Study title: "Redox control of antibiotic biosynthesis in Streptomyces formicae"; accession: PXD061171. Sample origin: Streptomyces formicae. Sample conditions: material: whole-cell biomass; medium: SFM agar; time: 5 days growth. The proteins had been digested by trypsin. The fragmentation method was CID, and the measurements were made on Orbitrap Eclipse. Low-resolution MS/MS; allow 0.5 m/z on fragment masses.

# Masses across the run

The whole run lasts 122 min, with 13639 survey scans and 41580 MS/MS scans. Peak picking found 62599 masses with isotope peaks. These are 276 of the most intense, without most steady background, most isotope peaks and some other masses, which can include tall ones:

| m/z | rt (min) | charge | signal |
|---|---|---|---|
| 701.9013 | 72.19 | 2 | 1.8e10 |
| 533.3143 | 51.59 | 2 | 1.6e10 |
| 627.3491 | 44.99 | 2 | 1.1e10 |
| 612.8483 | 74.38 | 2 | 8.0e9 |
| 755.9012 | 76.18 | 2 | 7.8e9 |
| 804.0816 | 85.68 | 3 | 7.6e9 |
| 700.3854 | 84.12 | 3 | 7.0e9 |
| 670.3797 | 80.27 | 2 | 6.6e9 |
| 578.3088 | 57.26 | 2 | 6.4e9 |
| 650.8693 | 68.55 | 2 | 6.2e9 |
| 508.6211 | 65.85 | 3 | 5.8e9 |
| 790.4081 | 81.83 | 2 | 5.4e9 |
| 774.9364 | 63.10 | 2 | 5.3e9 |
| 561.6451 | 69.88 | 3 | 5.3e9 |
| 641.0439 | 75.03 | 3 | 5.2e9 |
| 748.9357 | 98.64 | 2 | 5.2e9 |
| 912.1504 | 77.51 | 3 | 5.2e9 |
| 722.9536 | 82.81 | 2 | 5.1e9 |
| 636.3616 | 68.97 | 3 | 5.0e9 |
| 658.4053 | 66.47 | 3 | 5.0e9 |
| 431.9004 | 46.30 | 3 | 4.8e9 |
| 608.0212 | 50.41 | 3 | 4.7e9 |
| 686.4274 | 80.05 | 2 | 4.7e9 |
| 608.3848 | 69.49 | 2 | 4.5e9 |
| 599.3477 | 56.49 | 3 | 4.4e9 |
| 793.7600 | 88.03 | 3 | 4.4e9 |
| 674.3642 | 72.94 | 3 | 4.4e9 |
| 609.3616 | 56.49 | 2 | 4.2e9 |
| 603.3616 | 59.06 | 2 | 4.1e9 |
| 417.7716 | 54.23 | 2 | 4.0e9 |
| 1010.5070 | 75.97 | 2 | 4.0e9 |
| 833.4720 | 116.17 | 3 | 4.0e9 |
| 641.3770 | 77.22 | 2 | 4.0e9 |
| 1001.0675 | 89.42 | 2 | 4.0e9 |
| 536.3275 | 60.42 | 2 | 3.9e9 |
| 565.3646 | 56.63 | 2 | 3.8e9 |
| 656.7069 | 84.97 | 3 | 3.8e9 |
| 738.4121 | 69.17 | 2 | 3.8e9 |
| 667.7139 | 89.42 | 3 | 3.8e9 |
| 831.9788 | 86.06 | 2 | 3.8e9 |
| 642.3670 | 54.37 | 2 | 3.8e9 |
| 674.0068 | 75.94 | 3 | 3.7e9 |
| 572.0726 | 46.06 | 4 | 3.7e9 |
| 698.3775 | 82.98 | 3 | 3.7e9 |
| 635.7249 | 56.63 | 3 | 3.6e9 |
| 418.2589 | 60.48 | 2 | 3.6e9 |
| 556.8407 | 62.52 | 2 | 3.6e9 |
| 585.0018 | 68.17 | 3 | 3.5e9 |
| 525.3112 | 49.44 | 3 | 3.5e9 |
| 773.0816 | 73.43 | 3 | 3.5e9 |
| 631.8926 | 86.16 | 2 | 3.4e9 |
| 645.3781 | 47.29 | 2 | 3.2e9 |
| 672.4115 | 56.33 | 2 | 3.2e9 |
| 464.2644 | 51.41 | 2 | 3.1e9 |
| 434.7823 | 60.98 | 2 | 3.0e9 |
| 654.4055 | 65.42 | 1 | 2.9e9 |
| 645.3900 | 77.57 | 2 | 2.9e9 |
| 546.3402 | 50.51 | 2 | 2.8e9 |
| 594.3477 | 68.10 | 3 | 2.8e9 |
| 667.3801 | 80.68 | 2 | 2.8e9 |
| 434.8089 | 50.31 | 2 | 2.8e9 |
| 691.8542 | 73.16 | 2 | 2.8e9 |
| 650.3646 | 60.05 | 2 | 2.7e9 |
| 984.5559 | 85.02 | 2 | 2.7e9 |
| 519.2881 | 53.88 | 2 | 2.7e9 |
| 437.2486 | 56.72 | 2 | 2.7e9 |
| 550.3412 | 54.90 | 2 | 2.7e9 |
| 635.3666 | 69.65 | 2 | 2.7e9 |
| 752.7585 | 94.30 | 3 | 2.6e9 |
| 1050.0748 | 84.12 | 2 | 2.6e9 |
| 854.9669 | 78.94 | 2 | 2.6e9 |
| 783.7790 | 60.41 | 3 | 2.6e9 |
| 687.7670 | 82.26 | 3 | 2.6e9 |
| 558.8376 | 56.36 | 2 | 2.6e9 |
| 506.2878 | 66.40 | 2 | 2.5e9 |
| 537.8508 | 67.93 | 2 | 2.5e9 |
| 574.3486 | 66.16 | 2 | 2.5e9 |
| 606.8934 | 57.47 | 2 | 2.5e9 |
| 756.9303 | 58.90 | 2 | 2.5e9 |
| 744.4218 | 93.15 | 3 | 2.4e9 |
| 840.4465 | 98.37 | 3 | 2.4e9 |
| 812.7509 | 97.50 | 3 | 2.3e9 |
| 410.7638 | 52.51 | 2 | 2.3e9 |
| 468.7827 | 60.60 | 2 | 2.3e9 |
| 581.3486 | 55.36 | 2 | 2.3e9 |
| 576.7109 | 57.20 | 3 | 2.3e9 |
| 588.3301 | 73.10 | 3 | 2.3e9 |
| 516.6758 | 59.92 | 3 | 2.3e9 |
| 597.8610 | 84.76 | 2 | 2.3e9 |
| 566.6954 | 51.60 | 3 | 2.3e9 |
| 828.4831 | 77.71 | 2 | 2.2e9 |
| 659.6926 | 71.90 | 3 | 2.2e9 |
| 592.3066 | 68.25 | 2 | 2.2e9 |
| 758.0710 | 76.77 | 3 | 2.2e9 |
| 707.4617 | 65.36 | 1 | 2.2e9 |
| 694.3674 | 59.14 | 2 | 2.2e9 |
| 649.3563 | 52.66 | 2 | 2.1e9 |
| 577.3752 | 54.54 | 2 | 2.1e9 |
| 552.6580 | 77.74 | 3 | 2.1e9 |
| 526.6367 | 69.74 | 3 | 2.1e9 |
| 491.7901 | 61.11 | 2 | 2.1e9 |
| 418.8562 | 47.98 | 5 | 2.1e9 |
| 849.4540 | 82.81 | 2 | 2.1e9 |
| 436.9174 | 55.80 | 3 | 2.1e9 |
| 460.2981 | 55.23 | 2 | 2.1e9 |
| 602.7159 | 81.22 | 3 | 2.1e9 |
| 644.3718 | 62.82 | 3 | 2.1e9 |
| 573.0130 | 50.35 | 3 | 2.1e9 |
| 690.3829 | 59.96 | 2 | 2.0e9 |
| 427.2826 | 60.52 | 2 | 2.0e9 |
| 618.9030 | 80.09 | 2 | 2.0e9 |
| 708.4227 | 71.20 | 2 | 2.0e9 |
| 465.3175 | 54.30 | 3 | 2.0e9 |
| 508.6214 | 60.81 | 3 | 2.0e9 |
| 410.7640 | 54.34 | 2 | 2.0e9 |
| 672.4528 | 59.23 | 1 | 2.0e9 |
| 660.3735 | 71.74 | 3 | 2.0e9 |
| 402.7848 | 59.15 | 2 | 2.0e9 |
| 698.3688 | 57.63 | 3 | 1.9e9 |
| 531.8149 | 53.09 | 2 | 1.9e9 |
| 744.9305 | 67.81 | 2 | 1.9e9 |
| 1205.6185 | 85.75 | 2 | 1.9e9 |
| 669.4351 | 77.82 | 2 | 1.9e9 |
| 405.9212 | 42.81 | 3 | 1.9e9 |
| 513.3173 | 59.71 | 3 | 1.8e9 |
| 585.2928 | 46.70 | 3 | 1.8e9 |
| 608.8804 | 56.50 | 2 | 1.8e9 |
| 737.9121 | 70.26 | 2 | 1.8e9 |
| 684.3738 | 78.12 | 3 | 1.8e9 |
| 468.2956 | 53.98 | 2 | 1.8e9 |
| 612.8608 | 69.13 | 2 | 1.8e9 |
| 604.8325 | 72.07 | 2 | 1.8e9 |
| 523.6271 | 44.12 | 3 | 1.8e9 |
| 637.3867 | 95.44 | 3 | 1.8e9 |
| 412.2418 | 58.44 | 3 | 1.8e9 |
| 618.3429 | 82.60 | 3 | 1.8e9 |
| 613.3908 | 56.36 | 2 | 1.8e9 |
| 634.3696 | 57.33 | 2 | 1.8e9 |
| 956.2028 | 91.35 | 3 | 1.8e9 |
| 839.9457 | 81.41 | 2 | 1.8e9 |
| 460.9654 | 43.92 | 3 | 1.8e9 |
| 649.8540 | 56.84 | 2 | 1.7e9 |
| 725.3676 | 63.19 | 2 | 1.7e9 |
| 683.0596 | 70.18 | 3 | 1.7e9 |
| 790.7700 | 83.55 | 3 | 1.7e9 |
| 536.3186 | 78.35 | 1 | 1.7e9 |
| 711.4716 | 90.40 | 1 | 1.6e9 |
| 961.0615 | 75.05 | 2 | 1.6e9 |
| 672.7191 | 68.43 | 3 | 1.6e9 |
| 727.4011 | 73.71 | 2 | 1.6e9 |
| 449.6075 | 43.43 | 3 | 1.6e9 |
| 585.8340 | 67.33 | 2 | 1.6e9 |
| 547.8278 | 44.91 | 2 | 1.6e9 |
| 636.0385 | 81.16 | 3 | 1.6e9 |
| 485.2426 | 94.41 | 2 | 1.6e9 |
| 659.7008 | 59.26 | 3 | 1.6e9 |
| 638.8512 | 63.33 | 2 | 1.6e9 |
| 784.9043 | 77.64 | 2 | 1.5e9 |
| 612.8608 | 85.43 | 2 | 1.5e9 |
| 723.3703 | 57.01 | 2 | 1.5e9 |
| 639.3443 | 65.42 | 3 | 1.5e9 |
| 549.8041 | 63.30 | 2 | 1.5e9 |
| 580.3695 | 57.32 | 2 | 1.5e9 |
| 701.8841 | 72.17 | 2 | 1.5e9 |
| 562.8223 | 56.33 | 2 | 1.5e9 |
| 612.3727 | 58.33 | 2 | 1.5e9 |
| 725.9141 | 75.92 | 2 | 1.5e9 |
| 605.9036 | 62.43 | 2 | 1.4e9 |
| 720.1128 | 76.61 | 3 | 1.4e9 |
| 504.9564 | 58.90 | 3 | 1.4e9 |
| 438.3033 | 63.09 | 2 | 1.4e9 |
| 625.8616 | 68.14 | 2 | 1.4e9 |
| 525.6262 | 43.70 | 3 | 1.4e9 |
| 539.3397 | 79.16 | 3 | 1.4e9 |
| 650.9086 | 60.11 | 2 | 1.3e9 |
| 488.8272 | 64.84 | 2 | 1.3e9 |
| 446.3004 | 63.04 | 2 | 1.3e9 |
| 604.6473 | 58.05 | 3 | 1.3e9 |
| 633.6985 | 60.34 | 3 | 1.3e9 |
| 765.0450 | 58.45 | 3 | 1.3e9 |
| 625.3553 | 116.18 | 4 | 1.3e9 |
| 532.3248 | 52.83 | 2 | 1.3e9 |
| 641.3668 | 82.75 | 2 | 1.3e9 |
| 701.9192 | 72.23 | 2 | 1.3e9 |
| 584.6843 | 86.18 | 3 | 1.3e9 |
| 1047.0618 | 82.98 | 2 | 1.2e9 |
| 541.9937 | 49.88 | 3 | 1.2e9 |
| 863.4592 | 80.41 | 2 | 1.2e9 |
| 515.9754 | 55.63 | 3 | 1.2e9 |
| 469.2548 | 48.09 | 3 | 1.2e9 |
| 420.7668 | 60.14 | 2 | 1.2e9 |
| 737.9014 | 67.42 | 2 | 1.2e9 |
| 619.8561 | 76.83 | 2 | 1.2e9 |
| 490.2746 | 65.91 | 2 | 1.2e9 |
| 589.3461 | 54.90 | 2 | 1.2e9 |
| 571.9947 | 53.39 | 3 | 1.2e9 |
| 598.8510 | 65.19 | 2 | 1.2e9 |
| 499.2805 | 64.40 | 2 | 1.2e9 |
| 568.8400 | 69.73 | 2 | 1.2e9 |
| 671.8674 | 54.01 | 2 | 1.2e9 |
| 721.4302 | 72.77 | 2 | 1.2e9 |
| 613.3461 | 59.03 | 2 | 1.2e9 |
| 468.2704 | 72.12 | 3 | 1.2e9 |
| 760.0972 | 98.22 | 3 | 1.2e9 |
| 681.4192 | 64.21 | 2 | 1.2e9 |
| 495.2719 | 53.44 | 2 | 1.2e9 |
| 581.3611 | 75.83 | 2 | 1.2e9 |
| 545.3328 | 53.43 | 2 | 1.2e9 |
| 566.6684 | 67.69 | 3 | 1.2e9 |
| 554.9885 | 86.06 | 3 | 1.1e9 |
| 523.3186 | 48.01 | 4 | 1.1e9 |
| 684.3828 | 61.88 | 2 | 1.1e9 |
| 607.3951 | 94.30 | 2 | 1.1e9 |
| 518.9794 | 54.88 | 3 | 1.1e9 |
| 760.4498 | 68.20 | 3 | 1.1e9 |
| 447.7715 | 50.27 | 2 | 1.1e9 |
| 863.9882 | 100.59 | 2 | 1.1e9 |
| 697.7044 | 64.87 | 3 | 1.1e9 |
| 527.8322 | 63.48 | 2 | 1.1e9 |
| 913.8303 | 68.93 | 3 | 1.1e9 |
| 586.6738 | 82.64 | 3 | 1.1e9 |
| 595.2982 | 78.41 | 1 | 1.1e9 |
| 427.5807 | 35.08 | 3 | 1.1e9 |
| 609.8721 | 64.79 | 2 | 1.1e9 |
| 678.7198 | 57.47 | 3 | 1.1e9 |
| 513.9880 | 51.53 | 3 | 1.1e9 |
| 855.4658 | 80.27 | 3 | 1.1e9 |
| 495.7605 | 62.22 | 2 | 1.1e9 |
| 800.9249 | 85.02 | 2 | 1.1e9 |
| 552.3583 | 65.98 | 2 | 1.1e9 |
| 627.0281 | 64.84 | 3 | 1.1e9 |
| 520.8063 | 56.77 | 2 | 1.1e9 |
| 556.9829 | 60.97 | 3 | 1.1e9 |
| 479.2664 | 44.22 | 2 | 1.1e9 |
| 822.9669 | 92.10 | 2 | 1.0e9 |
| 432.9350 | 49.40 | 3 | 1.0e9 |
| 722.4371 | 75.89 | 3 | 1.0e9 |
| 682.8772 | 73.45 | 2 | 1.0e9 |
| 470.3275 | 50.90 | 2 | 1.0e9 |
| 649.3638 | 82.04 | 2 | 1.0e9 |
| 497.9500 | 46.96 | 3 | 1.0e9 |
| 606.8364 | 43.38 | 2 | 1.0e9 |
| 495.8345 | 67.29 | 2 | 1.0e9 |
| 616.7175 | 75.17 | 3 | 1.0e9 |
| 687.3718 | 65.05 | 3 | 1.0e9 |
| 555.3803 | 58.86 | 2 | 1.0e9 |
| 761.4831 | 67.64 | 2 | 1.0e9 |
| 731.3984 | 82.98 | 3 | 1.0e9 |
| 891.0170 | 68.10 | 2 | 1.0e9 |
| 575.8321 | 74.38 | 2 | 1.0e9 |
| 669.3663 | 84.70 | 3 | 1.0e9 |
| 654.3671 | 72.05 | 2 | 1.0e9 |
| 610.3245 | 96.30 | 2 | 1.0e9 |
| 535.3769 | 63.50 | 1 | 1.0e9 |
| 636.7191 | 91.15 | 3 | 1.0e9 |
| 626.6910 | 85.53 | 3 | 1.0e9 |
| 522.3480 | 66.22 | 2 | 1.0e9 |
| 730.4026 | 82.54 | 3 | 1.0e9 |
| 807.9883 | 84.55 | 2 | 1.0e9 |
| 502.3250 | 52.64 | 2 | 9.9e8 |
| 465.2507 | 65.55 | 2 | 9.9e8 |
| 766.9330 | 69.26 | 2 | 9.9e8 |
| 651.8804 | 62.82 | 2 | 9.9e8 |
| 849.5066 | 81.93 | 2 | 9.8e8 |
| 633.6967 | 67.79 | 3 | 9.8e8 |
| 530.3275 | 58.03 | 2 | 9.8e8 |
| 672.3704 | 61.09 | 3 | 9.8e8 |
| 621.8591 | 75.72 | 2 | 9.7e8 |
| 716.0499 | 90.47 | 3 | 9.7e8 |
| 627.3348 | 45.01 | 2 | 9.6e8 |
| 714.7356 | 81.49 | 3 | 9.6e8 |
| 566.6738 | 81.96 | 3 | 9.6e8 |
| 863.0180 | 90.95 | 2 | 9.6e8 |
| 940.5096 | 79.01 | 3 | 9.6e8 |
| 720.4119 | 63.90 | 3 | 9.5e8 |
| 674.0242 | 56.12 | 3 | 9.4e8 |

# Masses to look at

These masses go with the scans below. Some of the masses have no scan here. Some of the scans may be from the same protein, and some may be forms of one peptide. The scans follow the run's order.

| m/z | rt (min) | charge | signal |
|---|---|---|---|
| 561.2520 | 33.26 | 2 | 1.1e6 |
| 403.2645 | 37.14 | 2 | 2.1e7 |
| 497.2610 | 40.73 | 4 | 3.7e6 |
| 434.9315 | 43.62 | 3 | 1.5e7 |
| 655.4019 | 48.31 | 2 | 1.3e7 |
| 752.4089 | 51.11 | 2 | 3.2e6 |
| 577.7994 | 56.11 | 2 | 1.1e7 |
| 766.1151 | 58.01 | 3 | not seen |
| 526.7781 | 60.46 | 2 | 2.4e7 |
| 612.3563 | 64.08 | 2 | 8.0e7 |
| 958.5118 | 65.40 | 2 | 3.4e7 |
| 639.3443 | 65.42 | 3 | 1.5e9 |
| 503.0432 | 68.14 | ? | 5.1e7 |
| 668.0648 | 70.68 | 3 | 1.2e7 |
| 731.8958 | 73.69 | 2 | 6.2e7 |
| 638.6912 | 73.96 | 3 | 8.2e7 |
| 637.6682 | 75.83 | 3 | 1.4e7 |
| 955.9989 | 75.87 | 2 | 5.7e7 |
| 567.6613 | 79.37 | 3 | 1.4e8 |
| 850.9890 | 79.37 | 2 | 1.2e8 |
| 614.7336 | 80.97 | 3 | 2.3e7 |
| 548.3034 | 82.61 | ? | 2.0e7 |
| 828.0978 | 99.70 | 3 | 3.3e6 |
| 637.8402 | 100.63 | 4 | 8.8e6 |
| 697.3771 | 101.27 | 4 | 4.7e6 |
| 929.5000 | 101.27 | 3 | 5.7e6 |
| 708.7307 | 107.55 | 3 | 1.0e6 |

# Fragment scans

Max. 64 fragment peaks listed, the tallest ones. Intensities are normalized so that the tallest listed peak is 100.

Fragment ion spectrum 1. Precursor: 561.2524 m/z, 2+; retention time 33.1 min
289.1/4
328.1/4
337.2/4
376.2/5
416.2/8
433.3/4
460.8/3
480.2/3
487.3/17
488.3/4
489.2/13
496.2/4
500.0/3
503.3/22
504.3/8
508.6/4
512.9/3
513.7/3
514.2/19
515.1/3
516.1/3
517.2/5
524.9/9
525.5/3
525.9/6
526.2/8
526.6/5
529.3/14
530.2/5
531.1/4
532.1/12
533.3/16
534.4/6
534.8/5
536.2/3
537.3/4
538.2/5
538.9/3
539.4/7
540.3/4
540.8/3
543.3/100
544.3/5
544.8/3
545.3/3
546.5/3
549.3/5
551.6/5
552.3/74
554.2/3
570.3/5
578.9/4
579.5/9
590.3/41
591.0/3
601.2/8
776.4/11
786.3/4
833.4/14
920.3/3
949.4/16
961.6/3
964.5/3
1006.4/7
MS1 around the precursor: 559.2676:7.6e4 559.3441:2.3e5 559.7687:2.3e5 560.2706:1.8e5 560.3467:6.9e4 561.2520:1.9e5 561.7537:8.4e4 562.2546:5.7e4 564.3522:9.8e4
Interpretation: unassigned

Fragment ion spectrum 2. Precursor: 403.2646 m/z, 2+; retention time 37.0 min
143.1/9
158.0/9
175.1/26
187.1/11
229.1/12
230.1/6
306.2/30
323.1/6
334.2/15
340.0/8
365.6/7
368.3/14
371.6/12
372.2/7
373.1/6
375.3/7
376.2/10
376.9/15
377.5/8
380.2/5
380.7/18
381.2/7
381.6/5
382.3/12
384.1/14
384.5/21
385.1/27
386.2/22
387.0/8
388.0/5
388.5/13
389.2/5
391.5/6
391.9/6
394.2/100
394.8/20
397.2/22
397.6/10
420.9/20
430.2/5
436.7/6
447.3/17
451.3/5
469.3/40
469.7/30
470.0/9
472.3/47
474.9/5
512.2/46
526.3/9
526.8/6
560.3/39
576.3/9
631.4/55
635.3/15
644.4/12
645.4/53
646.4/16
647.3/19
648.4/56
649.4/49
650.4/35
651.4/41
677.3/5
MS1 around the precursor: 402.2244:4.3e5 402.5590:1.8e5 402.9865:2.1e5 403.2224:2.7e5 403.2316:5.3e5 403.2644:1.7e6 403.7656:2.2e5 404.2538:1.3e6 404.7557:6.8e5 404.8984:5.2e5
Interpretation: no confident match

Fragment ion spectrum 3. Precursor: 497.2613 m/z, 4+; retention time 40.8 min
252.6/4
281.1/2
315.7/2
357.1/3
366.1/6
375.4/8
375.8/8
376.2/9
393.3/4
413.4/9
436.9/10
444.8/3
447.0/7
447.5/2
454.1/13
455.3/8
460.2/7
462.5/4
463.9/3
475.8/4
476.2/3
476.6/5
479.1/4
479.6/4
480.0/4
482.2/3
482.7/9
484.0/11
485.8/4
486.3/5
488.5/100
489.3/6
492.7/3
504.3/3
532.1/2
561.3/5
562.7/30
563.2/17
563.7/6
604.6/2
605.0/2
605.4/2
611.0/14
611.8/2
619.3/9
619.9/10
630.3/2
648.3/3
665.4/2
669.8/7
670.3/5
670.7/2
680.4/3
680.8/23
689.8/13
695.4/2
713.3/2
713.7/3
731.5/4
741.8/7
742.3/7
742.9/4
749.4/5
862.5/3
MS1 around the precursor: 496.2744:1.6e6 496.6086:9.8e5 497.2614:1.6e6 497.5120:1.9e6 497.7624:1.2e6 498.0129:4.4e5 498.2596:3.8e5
Interpretation: [+304.2071]-AQGSTLHDRPGSNWR 99%
Peak identities: 375.4: b5²⁺ or y9³⁺; 376.2: b1; 413.4: y10³⁺; 436.9: y7²⁺; 504.3: b2; 561.3: b3; 562.7: y9²⁺; 619.3: y5; 648.3: b4; 749.4: b5; 862.5: b6

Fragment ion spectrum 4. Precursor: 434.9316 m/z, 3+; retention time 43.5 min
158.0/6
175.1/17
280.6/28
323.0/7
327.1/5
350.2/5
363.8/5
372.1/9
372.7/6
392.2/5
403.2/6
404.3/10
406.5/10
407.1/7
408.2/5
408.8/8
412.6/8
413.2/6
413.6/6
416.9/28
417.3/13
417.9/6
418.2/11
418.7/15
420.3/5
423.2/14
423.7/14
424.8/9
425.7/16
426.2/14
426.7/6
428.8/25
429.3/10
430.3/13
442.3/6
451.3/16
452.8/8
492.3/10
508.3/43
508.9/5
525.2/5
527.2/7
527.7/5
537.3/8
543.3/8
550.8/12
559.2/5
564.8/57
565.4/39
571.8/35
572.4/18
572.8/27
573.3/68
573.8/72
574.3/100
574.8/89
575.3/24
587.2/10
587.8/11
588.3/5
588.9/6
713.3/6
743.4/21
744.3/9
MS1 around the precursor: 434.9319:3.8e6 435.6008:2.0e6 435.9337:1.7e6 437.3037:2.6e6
Interpretation: [+304.2071]-VRPSEAALR 95%
Peak identities: 158.0: y1-NH3; 175.1: y1; 280.6: b2²⁺ or y5²⁺; 372.1: y7²⁺; 404.3: b1; 430.3: y4; 508.3: b7²⁺; 543.3: b2-NH3; 559.2: y5; 564.8: b8²⁺; 743.4: y7

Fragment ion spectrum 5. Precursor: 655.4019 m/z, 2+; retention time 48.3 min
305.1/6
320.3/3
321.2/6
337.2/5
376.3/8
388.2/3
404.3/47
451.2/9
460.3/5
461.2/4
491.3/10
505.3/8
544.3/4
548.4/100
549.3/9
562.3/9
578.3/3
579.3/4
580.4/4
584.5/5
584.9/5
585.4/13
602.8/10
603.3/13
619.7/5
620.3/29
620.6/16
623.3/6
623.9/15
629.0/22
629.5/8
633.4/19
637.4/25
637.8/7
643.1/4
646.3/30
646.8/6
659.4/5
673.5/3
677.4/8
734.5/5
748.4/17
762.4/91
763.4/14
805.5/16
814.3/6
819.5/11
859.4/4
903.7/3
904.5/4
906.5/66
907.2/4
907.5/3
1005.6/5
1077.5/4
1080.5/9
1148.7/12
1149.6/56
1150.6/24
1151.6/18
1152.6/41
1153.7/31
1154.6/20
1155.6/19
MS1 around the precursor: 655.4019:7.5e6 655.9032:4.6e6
Interpretation: [+304.2071]-VSAAEPK[+304.2071] 99%
Peak identities: 376.3: a1; 404.3: b1; 451.2: y1; 491.3: b2; 544.3: b3-H2O; 548.4: y2; 549.3: y2 isotope; 562.3: b3; 633.4: b4; 646.3: p-H2O²⁺; 659.4: y3-H2O; 677.4: y3; 734.5: a5; 748.4: y4; 762.4: b5; 763.4: b5 isotope; 819.5: y5; 859.4: b6; 906.5: y6

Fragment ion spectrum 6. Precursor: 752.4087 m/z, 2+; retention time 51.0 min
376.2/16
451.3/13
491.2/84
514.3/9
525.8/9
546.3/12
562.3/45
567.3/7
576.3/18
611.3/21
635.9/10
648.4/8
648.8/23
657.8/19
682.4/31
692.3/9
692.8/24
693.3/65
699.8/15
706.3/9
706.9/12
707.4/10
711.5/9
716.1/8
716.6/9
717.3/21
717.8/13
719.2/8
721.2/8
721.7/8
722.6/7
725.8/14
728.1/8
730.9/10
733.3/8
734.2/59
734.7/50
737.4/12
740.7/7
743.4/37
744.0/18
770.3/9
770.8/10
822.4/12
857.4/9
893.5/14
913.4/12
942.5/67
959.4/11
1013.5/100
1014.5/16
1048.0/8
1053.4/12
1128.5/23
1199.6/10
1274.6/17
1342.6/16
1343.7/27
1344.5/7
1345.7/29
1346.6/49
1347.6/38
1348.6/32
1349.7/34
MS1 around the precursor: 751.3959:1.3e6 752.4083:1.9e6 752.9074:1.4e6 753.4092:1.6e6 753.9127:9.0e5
Interpretation: [+304.2071]-ADAPYAC[+57.0215]K[+304.2071] 99%
Peak identities: 376.2: b1; 451.3: y1; 491.2: b2; 562.3: b3; 611.3: y2; 682.4: y3; 743.4: p-H2O²⁺; 822.4: b5; 893.5: b6; 942.5: y5; 1013.5: y6; 1014.5: y6 isotope; 1053.4: b7; 1128.5: y7

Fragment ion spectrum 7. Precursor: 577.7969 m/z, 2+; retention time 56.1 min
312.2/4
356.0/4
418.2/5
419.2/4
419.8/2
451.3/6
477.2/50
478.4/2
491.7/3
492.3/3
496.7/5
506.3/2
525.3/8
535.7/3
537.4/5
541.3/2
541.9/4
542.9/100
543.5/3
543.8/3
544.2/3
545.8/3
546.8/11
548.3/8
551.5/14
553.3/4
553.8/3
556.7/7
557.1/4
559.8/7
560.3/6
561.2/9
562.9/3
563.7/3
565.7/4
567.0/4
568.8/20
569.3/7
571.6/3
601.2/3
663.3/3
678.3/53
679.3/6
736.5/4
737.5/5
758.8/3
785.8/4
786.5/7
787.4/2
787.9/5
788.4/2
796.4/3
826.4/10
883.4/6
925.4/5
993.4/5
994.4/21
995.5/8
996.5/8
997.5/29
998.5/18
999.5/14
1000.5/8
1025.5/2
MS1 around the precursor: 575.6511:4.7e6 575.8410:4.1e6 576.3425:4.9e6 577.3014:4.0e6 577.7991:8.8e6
Interpretation: [+304.2071]-GDWYGPR 85%
Peak identities: 312.2: y3-NH3; 477.2: b2; 478.4: b2 isotope; 492.3: y4; 568.8: p-H2O²⁺; 663.3: b3; 678.3: y5; 679.3: y5 isotope; 826.4: b4; 883.4: b5

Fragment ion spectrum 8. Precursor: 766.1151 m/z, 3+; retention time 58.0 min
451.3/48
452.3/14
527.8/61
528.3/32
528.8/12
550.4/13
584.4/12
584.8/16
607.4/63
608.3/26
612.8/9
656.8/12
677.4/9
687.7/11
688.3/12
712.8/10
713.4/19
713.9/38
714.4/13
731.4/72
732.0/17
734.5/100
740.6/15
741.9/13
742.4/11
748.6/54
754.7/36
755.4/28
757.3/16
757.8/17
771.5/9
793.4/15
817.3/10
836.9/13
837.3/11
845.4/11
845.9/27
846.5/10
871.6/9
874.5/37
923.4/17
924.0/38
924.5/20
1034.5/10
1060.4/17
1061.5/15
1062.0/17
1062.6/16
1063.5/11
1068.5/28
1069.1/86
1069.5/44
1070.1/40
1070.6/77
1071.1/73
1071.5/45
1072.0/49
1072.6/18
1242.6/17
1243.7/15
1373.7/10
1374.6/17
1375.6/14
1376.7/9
Interpretation: [+304.2071]-K[+304.2071]TTDLGSNTYGVK[+304.2071] 99%
Peak identities: 451.3: y1; 452.3: y1 isotope; 550.4: y2; 584.4: b5²⁺; 607.4: y3; 608.3: y3 isotope; 612.8: b6²⁺ or y9-H2O²⁺; 656.8: b7²⁺; 713.9: b8²⁺; 845.9: b10²⁺; 871.6: y5; 924.0: b12²⁺; 1242.6: y9; 1243.7: y9 isotope

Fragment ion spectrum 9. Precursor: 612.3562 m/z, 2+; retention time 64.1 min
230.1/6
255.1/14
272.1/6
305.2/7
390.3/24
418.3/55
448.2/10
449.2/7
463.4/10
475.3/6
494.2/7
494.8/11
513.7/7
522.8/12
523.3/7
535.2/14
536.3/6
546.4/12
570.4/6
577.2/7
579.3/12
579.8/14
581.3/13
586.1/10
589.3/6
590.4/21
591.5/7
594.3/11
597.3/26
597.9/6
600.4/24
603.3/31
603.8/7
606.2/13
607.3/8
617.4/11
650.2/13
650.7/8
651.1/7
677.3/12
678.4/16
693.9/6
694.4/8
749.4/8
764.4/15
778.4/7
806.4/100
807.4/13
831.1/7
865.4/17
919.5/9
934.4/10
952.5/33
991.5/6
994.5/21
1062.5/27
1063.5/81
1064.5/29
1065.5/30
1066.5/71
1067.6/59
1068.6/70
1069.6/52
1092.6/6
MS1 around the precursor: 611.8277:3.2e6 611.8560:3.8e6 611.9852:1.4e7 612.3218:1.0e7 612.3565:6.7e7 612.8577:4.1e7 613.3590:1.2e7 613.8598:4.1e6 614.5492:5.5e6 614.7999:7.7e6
Interpretation: [+304.2071]-IGAAFTSPR 99%
Peak identities: 255.1: y2-NH3; 272.1: y2; 390.3: a1; 418.3: b1; 475.3: b2; 546.4: b3; 589.3: y5-H2O; 603.3: p-H2O²⁺; 607.3: y5; 617.4: b4; 678.4: y6; 749.4: y7; 764.4: b5; 806.4: y8; 807.4: y8 isotope; 865.4: b6; 934.4: b7-H2O; 952.5: b7

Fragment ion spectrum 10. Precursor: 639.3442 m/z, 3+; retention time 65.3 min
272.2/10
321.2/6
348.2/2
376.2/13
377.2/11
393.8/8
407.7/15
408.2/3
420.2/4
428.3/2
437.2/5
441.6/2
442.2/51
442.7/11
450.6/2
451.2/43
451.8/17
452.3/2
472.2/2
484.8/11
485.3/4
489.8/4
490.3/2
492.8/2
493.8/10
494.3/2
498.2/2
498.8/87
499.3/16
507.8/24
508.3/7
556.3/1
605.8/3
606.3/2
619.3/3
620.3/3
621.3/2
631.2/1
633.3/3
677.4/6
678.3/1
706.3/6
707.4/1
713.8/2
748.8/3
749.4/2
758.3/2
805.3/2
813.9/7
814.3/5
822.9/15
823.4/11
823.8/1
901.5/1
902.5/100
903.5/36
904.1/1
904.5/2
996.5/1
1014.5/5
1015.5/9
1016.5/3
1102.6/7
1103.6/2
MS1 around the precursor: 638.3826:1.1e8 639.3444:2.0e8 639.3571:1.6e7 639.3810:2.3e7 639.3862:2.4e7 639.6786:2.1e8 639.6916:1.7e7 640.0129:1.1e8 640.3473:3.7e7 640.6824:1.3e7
Interpretation: [+304.2071]-DVTGHSIPVSFAEPR 99%
Peak identities: 272.2: y2; 407.7: b5²⁺; 420.2: b1; 451.2: b6²⁺; 451.8: y8²⁺; 472.2: y4; 498.8: b7-H2O²⁺; 507.8: b7²⁺; 605.8: b9²⁺; 619.3: y5; 677.4: b4; 678.3: b4 isotope; 706.3: y6; 707.4: y6 isotope; 748.8: y14²⁺; 805.3: y7; 813.9: b13-H2O²⁺; 814.3: b5; 822.9: b13²⁺; 901.5: b6; 902.5: y8; 903.5: y8 isotope; 1014.5: b7; 1015.5: y9; 1016.5: y9 isotope; 1102.6: y10; 1103.6: y10 isotope

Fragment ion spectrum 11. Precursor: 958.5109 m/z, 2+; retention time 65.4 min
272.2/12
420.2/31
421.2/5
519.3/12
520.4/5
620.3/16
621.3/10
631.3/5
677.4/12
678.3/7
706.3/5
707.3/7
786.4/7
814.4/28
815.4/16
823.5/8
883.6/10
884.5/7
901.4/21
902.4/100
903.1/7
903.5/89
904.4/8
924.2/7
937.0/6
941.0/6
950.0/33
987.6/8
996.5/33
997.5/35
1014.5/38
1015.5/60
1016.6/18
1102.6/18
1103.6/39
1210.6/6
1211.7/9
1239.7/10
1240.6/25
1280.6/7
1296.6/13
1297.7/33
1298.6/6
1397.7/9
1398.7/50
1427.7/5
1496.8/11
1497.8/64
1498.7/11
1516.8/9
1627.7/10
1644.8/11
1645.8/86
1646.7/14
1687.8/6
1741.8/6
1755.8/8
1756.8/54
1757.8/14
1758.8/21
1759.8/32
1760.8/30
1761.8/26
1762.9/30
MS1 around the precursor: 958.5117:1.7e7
The same neutral mass as scan 10, in a different charge state and at about the same time. The peaks in common include that scan's b5, b6, b7, y2, y6, y8, y9 and y10.
Interpretation: [+304.2071]-DVTGHSIPVSFAEPR 99%
Peak identities: 272.2: y2; 420.2: b1; 421.2: b1 isotope; 519.3: b2; 520.4: b2 isotope; 620.3: b3; 677.4: b4; 678.3: b4 isotope; 706.3: y6; 786.4: a5; 814.4: b5; 815.4: b5 isotope; 901.4: b6; 902.4: y8; 950.0: p-H2O²⁺; 996.5: b7-H2O; 1014.5: b7; 1015.5: y9; 1016.6: y9 isotope; 1102.6: y10; 1210.6: b9; 1239.7: y11; 1280.6: b10-NH3; 1296.6: y12; 1297.7: b10; 1298.6: b10 isotope; 1397.7: y13; 1427.7: b11-NH3; 1496.8: y14; 1497.8: b12-H2O; 1498.7: b12-H2O isotope; 1644.8: b13; 1741.8: b14

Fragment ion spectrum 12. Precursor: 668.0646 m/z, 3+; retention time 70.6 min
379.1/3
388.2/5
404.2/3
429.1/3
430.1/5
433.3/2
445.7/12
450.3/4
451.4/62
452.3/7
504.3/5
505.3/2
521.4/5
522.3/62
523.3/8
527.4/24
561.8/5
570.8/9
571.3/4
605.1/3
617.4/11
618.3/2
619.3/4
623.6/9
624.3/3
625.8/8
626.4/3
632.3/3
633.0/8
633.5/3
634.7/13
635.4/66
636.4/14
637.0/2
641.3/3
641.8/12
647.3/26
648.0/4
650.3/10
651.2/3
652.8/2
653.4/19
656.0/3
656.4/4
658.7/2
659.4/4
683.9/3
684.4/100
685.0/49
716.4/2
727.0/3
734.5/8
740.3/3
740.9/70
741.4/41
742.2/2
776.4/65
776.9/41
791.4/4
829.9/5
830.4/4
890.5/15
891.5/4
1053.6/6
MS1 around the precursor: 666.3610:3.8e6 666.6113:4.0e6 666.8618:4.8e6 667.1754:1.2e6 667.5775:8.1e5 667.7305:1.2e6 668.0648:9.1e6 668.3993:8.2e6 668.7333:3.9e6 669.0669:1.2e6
Interpretation: [+304.2071]-VTTGQVYSQVIAK[+304.2071] 99%
Peak identities: 404.2: b1; 433.3: y1-H2O; 445.7: b6²⁺; 451.4: y1; 452.3: y1 isotope; 504.3: y2-H2O; 522.3: y2; 523.3: y2 isotope; 527.4: b7²⁺; 570.8: b8²⁺; 617.4: y3-H2O; 618.3: y3-H2O isotope; 634.7: b9²⁺; 635.4: y3; 636.4: y3 isotope; 684.4: b10²⁺; 734.5: y4; 740.9: b11²⁺; 776.4: b12²⁺; 791.4: b5; 890.5: b6; 891.5: b6 isotope; 1053.6: b7

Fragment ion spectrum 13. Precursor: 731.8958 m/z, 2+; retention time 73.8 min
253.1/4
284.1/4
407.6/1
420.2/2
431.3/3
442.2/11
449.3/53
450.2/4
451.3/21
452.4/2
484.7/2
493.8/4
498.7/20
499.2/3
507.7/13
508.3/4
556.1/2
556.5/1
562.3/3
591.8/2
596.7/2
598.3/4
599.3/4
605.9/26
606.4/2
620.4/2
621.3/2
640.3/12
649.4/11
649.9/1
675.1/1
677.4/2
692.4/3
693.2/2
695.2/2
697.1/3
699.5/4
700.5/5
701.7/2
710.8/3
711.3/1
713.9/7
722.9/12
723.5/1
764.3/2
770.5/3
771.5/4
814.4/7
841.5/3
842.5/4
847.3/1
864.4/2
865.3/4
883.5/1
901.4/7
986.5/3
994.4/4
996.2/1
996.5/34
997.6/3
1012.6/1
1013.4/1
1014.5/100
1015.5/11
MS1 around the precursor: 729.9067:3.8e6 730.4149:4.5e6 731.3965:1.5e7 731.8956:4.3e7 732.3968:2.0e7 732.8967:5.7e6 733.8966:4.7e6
Compared with scan 11, this peptide measures about 453.23 Da lighter. The peaks in common include that scan's b3, b4, b5, b6 and b7. Moved by the same mass: that scan's y6 to 253.1 (y2 here), y8 to 449.3 (y4 here), y9 to 562.3 (y5 here).
Interpretation: [+304.2071]-DVTGHSIPVSF 99%
Peak identities: 253.1: y2; 431.3: y4-H2O; 442.2: b6-H2O²⁺; 449.3: y4; 450.2: y4 isotope; 451.3: b6²⁺; 498.7: b7-H2O²⁺; 507.7: b7²⁺; 562.3: y5; 605.9: b9²⁺; 620.4: b3; 640.3: b10-H2O²⁺; 649.4: y6 or a4; 677.4: b4; 722.9: p-H2O²⁺; 814.4: b5; 901.4: b6; 986.5: a7; 996.5: b7-H2O; 997.6: b7-H2O isotope; 1014.5: b7; 1015.5: b7 isotope

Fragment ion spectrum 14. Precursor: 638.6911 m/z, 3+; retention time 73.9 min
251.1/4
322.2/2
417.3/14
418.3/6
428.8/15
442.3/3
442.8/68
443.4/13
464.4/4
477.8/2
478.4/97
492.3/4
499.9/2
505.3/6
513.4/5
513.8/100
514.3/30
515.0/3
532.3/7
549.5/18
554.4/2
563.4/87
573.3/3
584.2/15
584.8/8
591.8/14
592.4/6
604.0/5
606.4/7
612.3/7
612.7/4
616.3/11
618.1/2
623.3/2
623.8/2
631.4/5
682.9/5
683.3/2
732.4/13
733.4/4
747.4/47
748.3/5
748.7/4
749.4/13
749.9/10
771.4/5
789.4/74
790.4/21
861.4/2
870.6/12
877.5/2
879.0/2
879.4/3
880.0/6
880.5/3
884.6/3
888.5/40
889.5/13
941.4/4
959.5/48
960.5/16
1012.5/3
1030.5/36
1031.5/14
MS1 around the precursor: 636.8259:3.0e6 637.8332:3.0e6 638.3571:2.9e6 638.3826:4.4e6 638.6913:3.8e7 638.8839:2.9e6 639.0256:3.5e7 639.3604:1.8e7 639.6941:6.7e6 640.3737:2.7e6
Interpretation: [+304.2071]-LSELHAAVGTVDLER 99%
Peak identities: 417.3: y3; 442.8: b5²⁺; 478.4: b6²⁺; 505.3: b2; 513.8: b7²⁺; 532.3: y4; 563.4: b8²⁺; 584.2: y11²⁺; 591.8: b9²⁺; 606.4: a3; 616.3: b3-H2O; 631.4: y5; 732.4: y6; 733.4: y6 isotope; 747.4: b4; 748.3: b4 isotope; 749.4: b12²⁺ or y14²⁺; 771.4: y7-H2O; 789.4: y7; 790.4: y7 isotope; 870.6: b14²⁺; 884.6: b5; 888.5: y8; 889.5: y8 isotope; 959.5: y9; 960.5: y9 isotope; 1012.5: y10-H2O; 1030.5: y10; 1031.5: y10 isotope

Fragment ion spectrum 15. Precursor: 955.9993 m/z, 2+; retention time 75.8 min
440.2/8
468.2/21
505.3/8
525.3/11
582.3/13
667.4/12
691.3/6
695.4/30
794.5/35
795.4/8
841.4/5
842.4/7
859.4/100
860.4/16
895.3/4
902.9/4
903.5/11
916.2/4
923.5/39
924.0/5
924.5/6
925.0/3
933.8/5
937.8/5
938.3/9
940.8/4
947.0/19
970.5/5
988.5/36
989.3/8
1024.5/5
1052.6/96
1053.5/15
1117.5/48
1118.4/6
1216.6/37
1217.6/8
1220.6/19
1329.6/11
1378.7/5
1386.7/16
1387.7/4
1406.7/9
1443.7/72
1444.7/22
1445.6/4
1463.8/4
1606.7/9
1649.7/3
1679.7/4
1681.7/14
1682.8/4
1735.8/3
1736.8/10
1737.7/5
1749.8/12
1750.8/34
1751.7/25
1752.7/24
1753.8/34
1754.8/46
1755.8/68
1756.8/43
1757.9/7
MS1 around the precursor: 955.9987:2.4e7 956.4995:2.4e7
Interpretation: [+304.2071]-YGGLVEEPAWGSVSR 99%
Peak identities: 440.2: a1; 468.2: b1; 505.3: y5; 525.3: b2; 582.3: b3; 667.4: a4; 691.3: y6; 695.4: b4; 794.5: b5; 795.4: b5 isotope; 841.4: y8-H2O; 842.4: y8-NH3; 859.4: y8; 860.4: y8 isotope; 923.5: b6; 947.0: p-H2O²⁺; 970.5: y9-H2O; 988.5: y9; 989.3: y9 isotope; 1024.5: a7; 1052.6: b7; 1053.5: b7 isotope; 1117.5: y10; 1118.4: y10 isotope; 1216.6: y11; 1217.6: y11 isotope; 1220.6: b9; 1329.6: y12; 1378.7: a10; 1386.7: y13; 1387.7: y13 isotope; 1406.7: b10; 1443.7: y14; 1444.7: y14 isotope; 1463.8: b11; 1649.7: b13; 1736.8: b14; 1737.7: b14 isotope

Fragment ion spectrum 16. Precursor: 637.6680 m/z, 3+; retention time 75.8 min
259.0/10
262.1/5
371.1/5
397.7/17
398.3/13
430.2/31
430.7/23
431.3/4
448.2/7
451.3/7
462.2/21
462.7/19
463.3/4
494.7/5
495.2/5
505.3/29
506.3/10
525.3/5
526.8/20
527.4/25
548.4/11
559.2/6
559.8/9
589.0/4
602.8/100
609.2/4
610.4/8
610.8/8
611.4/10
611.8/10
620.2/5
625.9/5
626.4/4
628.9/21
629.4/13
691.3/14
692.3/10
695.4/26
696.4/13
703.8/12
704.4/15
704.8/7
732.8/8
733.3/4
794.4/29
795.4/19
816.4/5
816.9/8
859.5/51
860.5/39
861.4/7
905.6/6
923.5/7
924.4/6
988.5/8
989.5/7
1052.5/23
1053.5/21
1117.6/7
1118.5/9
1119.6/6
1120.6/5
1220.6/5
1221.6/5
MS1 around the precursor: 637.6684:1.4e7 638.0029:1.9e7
Same neutral mass as scan 15, at another charge and at about the same time. Recurring here: that scan's b6, b7, b9, y5, y6, y8, y9 and y10.
Interpretation: [+304.2071]-YGGLVEEPAWGSVSR 99%
Peak identities: 262.1: y2; 397.7: b5²⁺; 430.2: y8²⁺; 448.2: y4; 462.2: b6²⁺; 494.7: y9²⁺; 505.3: y5; 506.3: y5 isotope; 525.3: b2; 526.8: b7²⁺; 559.2: y10²⁺; 610.8: b9²⁺; 691.3: y6; 695.4: b4; 696.4: b4 isotope; 704.4: b10²⁺; 794.4: b5; 795.4: b5 isotope; 816.4: b13-H2O²⁺; 859.5: y8; 905.6: b6-H2O; 923.5: b6; 988.5: y9; 1052.5: b7; 1117.6: y10; 1220.6: b9

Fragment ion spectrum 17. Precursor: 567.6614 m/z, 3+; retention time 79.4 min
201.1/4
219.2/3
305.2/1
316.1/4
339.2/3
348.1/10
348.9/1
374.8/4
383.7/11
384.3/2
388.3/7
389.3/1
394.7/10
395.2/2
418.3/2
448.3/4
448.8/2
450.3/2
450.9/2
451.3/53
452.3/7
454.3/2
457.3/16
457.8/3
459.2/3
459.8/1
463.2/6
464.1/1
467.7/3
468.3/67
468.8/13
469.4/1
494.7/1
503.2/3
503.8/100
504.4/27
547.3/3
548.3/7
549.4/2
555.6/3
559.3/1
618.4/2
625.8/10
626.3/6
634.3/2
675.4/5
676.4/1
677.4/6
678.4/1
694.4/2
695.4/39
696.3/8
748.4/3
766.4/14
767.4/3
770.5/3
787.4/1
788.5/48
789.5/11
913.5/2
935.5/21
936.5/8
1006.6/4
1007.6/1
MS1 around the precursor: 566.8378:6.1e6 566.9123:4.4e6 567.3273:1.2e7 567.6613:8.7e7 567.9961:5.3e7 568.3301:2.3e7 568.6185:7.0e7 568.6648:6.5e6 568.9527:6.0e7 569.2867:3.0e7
Interpretation: [+304.2071]-IEAGLFAEDK[+304.2071] 99%
Peak identities: 348.1: y3²⁺; 383.7: y4²⁺; 394.7: b5²⁺; 418.3: b1; 448.3: y5-H2O²⁺; 451.3: y1; 452.3: y1 isotope; 457.3: y5²⁺; 468.3: b6²⁺; 503.8: b7²⁺; 547.3: b2; 548.3: y2-H2O; 549.4: y2-H2O isotope; 625.8: b9²⁺; 675.4: b4; 676.4: b4 isotope; 677.4: y3-H2O; 678.4: y3-H2O isotope; 695.4: y3; 696.3: y3 isotope; 748.4: y4-H2O; 766.4: y4; 767.4: y4 isotope; 770.5: b5-H2O; 788.5: b5; 789.5: b5 isotope; 913.5: y5; 935.5: b6; 936.5: b6 isotope; 1006.6: b7; 1007.6: b7 isotope

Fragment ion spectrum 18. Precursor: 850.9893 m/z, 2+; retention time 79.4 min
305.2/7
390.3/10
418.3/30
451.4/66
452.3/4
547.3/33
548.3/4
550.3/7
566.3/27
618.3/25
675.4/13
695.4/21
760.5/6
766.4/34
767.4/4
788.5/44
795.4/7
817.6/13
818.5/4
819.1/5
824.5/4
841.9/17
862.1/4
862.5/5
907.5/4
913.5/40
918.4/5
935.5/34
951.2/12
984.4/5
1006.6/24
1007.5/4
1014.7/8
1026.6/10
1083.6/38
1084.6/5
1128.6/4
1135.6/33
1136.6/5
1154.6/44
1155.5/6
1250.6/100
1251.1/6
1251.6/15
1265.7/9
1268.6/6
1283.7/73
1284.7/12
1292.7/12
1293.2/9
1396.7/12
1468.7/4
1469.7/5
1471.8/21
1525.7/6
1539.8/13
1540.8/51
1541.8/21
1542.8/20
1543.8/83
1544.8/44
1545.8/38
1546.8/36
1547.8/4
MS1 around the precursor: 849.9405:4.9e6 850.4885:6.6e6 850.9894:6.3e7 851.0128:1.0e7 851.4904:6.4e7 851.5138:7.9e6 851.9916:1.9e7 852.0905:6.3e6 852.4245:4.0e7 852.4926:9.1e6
The same neutral mass as scan 17, in a different charge state and at about the same time. Recurring here: that scan's b4, b5, b6, b7, y1, y3, y4 and y5.
Interpretation: [+304.2071]-IEAGLFAEDK[+304.2071] 99%
Peak identities: 390.3: a1; 418.3: b1; 451.4: y1; 452.3: y1 isotope; 547.3: b2; 566.3: y2; 618.3: b3; 675.4: b4; 695.4: y3; 760.5: a5; 766.4: y4; 767.4: y4 isotope; 788.5: b5; 841.9: p-H2O²⁺; 907.5: a6; 913.5: y5; 935.5: b6; 1006.6: b7; 1007.5: b7 isotope; 1026.6: y6; 1083.6: y7; 1084.6: y7 isotope; 1135.6: b8; 1154.6: y8; 1155.5: y8 isotope; 1250.6: b9; 1265.7: y9-H2O; 1283.7: y9; 1284.7: y9 isotope

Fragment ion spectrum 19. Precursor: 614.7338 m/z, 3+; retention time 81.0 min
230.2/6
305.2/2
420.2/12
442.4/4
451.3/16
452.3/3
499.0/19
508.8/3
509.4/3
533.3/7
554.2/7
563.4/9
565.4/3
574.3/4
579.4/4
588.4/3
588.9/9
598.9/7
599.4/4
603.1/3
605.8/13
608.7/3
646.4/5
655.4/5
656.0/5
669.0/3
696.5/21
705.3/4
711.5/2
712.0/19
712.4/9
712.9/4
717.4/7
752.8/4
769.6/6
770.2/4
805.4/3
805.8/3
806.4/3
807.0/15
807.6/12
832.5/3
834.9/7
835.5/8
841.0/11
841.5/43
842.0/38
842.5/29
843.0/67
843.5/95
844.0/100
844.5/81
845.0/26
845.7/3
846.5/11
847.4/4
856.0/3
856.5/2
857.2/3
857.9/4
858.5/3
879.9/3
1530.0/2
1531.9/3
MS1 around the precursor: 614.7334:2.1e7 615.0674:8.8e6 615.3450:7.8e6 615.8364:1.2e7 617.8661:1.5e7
Interpretation: [+304.2071]-DILAELK[+304.2071]K[+304.2071] 90%
Peak identities: 420.2: b1; 442.4: y2²⁺; 451.3: y1; 452.3: y1 isotope; 499.0: y3²⁺; 533.3: b2; 563.4: y4²⁺; 598.9: y5²⁺; 646.4: b3; 655.4: y6²⁺; 696.5: b7²⁺; 712.0: y7²⁺; 717.4: b4; 846.5: b5; 847.4: b5 isotope

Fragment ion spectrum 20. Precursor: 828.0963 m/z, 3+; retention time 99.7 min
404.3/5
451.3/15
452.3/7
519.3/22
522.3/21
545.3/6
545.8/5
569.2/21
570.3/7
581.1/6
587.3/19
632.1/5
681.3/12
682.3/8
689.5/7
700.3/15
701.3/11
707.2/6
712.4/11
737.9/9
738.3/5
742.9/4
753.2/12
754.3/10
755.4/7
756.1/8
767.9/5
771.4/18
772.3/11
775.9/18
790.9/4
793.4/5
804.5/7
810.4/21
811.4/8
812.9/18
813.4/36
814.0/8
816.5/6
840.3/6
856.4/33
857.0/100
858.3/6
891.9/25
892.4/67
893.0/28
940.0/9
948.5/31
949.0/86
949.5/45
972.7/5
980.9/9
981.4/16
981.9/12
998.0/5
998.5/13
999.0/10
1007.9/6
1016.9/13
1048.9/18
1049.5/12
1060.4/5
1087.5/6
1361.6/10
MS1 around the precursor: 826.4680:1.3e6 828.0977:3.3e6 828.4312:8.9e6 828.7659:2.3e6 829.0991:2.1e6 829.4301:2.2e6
Interpretation: DAAETVLASDSFDAVLHFAAK[+304.2071] 99%
Peak identities: 451.3: y1; 522.3: y2; 545.3: y7²⁺; 569.2: b6-H2O; 570.3: b6-H2O isotope; 581.1: y8²⁺; 587.3: b6; 700.3: b7; 712.4: y10²⁺; 737.9: b15-H2O²⁺; 771.4: b8; 772.3: b8 isotope; 813.4: y12²⁺; 840.3: b9-H2O; 856.4: y13²⁺; 858.3: b9; 892.4: y14²⁺; 940.0: y15-NH3²⁺ or y15-H2O²⁺; 949.0: y15²⁺; 981.4: b19²⁺; 998.5: y16²⁺; 1016.9: b20²⁺; 1048.9: y17²⁺; 1060.4: b11

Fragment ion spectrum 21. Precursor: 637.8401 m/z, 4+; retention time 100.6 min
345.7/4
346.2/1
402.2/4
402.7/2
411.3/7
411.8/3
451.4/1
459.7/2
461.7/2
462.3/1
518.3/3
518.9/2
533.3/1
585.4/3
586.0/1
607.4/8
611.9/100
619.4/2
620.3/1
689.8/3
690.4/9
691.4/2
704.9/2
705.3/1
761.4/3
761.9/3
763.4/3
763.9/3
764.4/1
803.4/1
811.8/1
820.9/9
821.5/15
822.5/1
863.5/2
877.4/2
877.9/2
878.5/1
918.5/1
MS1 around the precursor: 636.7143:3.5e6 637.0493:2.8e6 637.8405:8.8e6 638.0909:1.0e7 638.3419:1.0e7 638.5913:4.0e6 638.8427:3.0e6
Interpretation: unassigned

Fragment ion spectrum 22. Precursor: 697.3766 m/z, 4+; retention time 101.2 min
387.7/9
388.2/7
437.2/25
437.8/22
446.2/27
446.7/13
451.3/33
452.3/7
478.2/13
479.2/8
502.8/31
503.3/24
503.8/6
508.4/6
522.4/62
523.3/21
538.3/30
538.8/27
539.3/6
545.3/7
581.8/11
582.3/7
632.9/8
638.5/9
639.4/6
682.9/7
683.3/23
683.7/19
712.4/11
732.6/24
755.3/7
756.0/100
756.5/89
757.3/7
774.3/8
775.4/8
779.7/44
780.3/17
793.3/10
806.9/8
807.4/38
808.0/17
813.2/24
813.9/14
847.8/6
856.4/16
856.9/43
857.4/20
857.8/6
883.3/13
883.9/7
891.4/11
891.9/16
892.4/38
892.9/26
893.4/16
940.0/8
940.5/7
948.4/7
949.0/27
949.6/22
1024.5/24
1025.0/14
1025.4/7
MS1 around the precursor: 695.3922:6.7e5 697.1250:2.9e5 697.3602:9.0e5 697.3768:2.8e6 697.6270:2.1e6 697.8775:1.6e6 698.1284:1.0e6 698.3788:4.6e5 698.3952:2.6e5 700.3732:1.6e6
Compared with scan 20, the neutral mass is about 304.21 Da heavier. Shared peaks include that scan's y1, y2, y10²⁺, y12²⁺, y14²⁺ and y15²⁺. Shifted by that mass: scan 20's b6 to 891.4.
Interpretation: [+304.2071]-DAAETVLASDSFDAVLHFAAK[+304.2071] 99%
Peak identities: 451.3: y1; 452.3: y1 isotope; 522.4: y2; 523.3: y2 isotope; 638.5: y9²⁺; 682.9: b11²⁺; 712.4: y10²⁺; 756.5: b12²⁺; 774.3: b5-H2O; 813.2: y12²⁺; 813.9: b13²⁺; 856.9: y13²⁺; 891.4: b6; 892.4: y14²⁺; 949.0: y15²⁺

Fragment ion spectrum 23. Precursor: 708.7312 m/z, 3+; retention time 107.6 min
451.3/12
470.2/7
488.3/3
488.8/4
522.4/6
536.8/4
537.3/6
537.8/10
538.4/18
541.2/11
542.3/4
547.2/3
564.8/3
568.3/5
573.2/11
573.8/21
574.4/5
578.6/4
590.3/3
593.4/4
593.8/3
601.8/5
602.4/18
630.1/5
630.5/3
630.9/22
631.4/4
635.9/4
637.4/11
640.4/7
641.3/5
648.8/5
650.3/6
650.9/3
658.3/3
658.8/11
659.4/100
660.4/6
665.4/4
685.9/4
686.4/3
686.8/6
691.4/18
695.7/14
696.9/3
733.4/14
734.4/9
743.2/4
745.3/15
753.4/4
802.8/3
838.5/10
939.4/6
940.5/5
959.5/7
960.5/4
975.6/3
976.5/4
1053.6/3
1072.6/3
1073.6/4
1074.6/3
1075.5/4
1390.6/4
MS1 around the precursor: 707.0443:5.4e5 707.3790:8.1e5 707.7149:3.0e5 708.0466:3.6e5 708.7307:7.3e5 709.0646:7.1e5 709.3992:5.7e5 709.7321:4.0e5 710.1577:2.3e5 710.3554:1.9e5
Interpretation: [+304.2071]-ELWPELIDALVAHTGR 90%
Peak identities: 541.2: y5; 542.3: y5 isotope; 547.2: b2; 640.4: y6; 650.9: b8²⁺; 686.4: b9²⁺; 733.4: b3; 753.4: y7; 939.4: y9; 940.5: y9 isotope; 959.5: b5; 960.5: b5 isotope; 975.6: b15²⁺; 1072.6: b6

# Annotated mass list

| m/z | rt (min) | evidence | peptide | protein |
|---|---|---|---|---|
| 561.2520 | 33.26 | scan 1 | unassigned | - |
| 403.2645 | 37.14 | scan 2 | unassigned | - |
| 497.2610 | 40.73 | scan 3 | [+304.2071]-AQGSTLHDRPGSNWR | Aminotransferase, DegT family (A0A291QKK9) |
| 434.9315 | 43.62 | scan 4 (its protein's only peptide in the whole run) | [+304.2071]-VRPSEAALR | Regulatory protein (A0A291QN79) (rests on one peptide) |
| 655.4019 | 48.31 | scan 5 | [+304.2071]-VSAAEPK[+304.2071] | sigA |
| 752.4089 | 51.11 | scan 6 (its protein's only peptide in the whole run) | [+304.2071]-ADAPYAC[+57.0215]K[+304.2071] | Phenylacetate-CoA oxygenase/reductase, PaaK subunit (A0A291QC90) (rests on one peptide) |
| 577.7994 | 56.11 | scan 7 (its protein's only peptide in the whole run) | [+304.2071]-GDWYGPR | Type IV peptidase (A0A291QE13) (rests on one peptide) |
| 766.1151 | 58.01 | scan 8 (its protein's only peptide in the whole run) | [+304.2071]-K[+304.2071]TTDLGSNTYGVK[+304.2071] | Protein YobA (A0A291QBC0) (rests on one peptide) |
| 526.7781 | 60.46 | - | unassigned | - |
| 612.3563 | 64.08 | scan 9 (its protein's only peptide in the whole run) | [+304.2071]-IGAAFTSPR | Putative phosphoglycerate mutase family protein (A0A291QJ76) (rests on one peptide) |
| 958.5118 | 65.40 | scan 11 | [+304.2071]-DVTGHSIPVSFAEPR | UDP-glucose 4-epimerase (A0A291Q2J6) |
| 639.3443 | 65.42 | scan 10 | [+304.2071]-DVTGHSIPVSFAEPR | UDP-glucose 4-epimerase (A0A291Q2J6) |
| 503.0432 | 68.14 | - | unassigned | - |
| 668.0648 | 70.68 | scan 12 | [+304.2071]-VTTGQVYSQVIAK[+304.2071] | pyrG |
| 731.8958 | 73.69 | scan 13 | [+304.2071]-DVTGHSIPVSF | UDP-glucose 4-epimerase (A0A291Q2J6) |
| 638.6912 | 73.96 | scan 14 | [+304.2071]-LSELHAAVGTVDLER | Aminotransferase, DegT family (A0A291QKK9) |
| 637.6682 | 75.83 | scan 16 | [+304.2071]-YGGLVEEPAWGSVSR | alpha-L-fucosidase (A0A291QJ84) |
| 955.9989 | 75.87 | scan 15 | [+304.2071]-YGGLVEEPAWGSVSR | alpha-L-fucosidase (A0A291QJ84) |
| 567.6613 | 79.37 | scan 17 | [+304.2071]-IEAGLFAEDK[+304.2071] | sigA |
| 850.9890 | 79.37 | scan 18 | [+304.2071]-IEAGLFAEDK[+304.2071] | sigA |
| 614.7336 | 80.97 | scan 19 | [+304.2071]-DILAELK[+304.2071]K[+304.2071] | alpha-L-fucosidase (A0A291QJ84) |
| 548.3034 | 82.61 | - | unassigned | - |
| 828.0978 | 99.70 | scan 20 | DAAETVLASDSFDAVLHFAAK[+304.2071] | UDP-glucose 4-epimerase (A0A291Q2J6) |
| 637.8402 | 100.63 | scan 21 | unassigned | - |
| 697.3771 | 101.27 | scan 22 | [+304.2071]-DAAETVLASDSFDAVLHFAAK[+304.2071] | UDP-glucose 4-epimerase (A0A291Q2J6) |
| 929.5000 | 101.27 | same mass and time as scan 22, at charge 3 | [+304.2071]-DAAETVLASDSFDAVLHFAAK[+304.2071] | UDP-glucose 4-epimerase (A0A291Q2J6) |
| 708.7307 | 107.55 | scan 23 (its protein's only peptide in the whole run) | [+304.2071]-ELWPELIDALVAHTGR | Beta-ketoadipate enol-lactone hydrolase (A0A291Q113) (rests on one peptide) |

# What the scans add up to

- Scans 3 and 14: 2 peptides of Aminotransferase, DegT family (KY5_6967c, A0A291QKK9). These scans cover residues 553-582 of its 713 residues.
- Scans 5, 17 and 18: 2 peptides of RNA polymerase sigma factor SigA (sigA, A0A291QGY4). These scans cover residues 71-77 and 241-250 of its 512 residues.
- Scans 10, 11, 13, 20 and 22: 3 peptides of UDP-glucose 4-epimerase (KY5_0697c, A0A291Q2J6). These scans cover residues 54-74 and 263-277 of its 317 residues.
- Scans 15, 16 and 19: 2 peptides of alpha-L-fucosidase (KY5_6569, A0A291QJ84). These scans cover residues 169-176 and 375-389 of its 611 residues.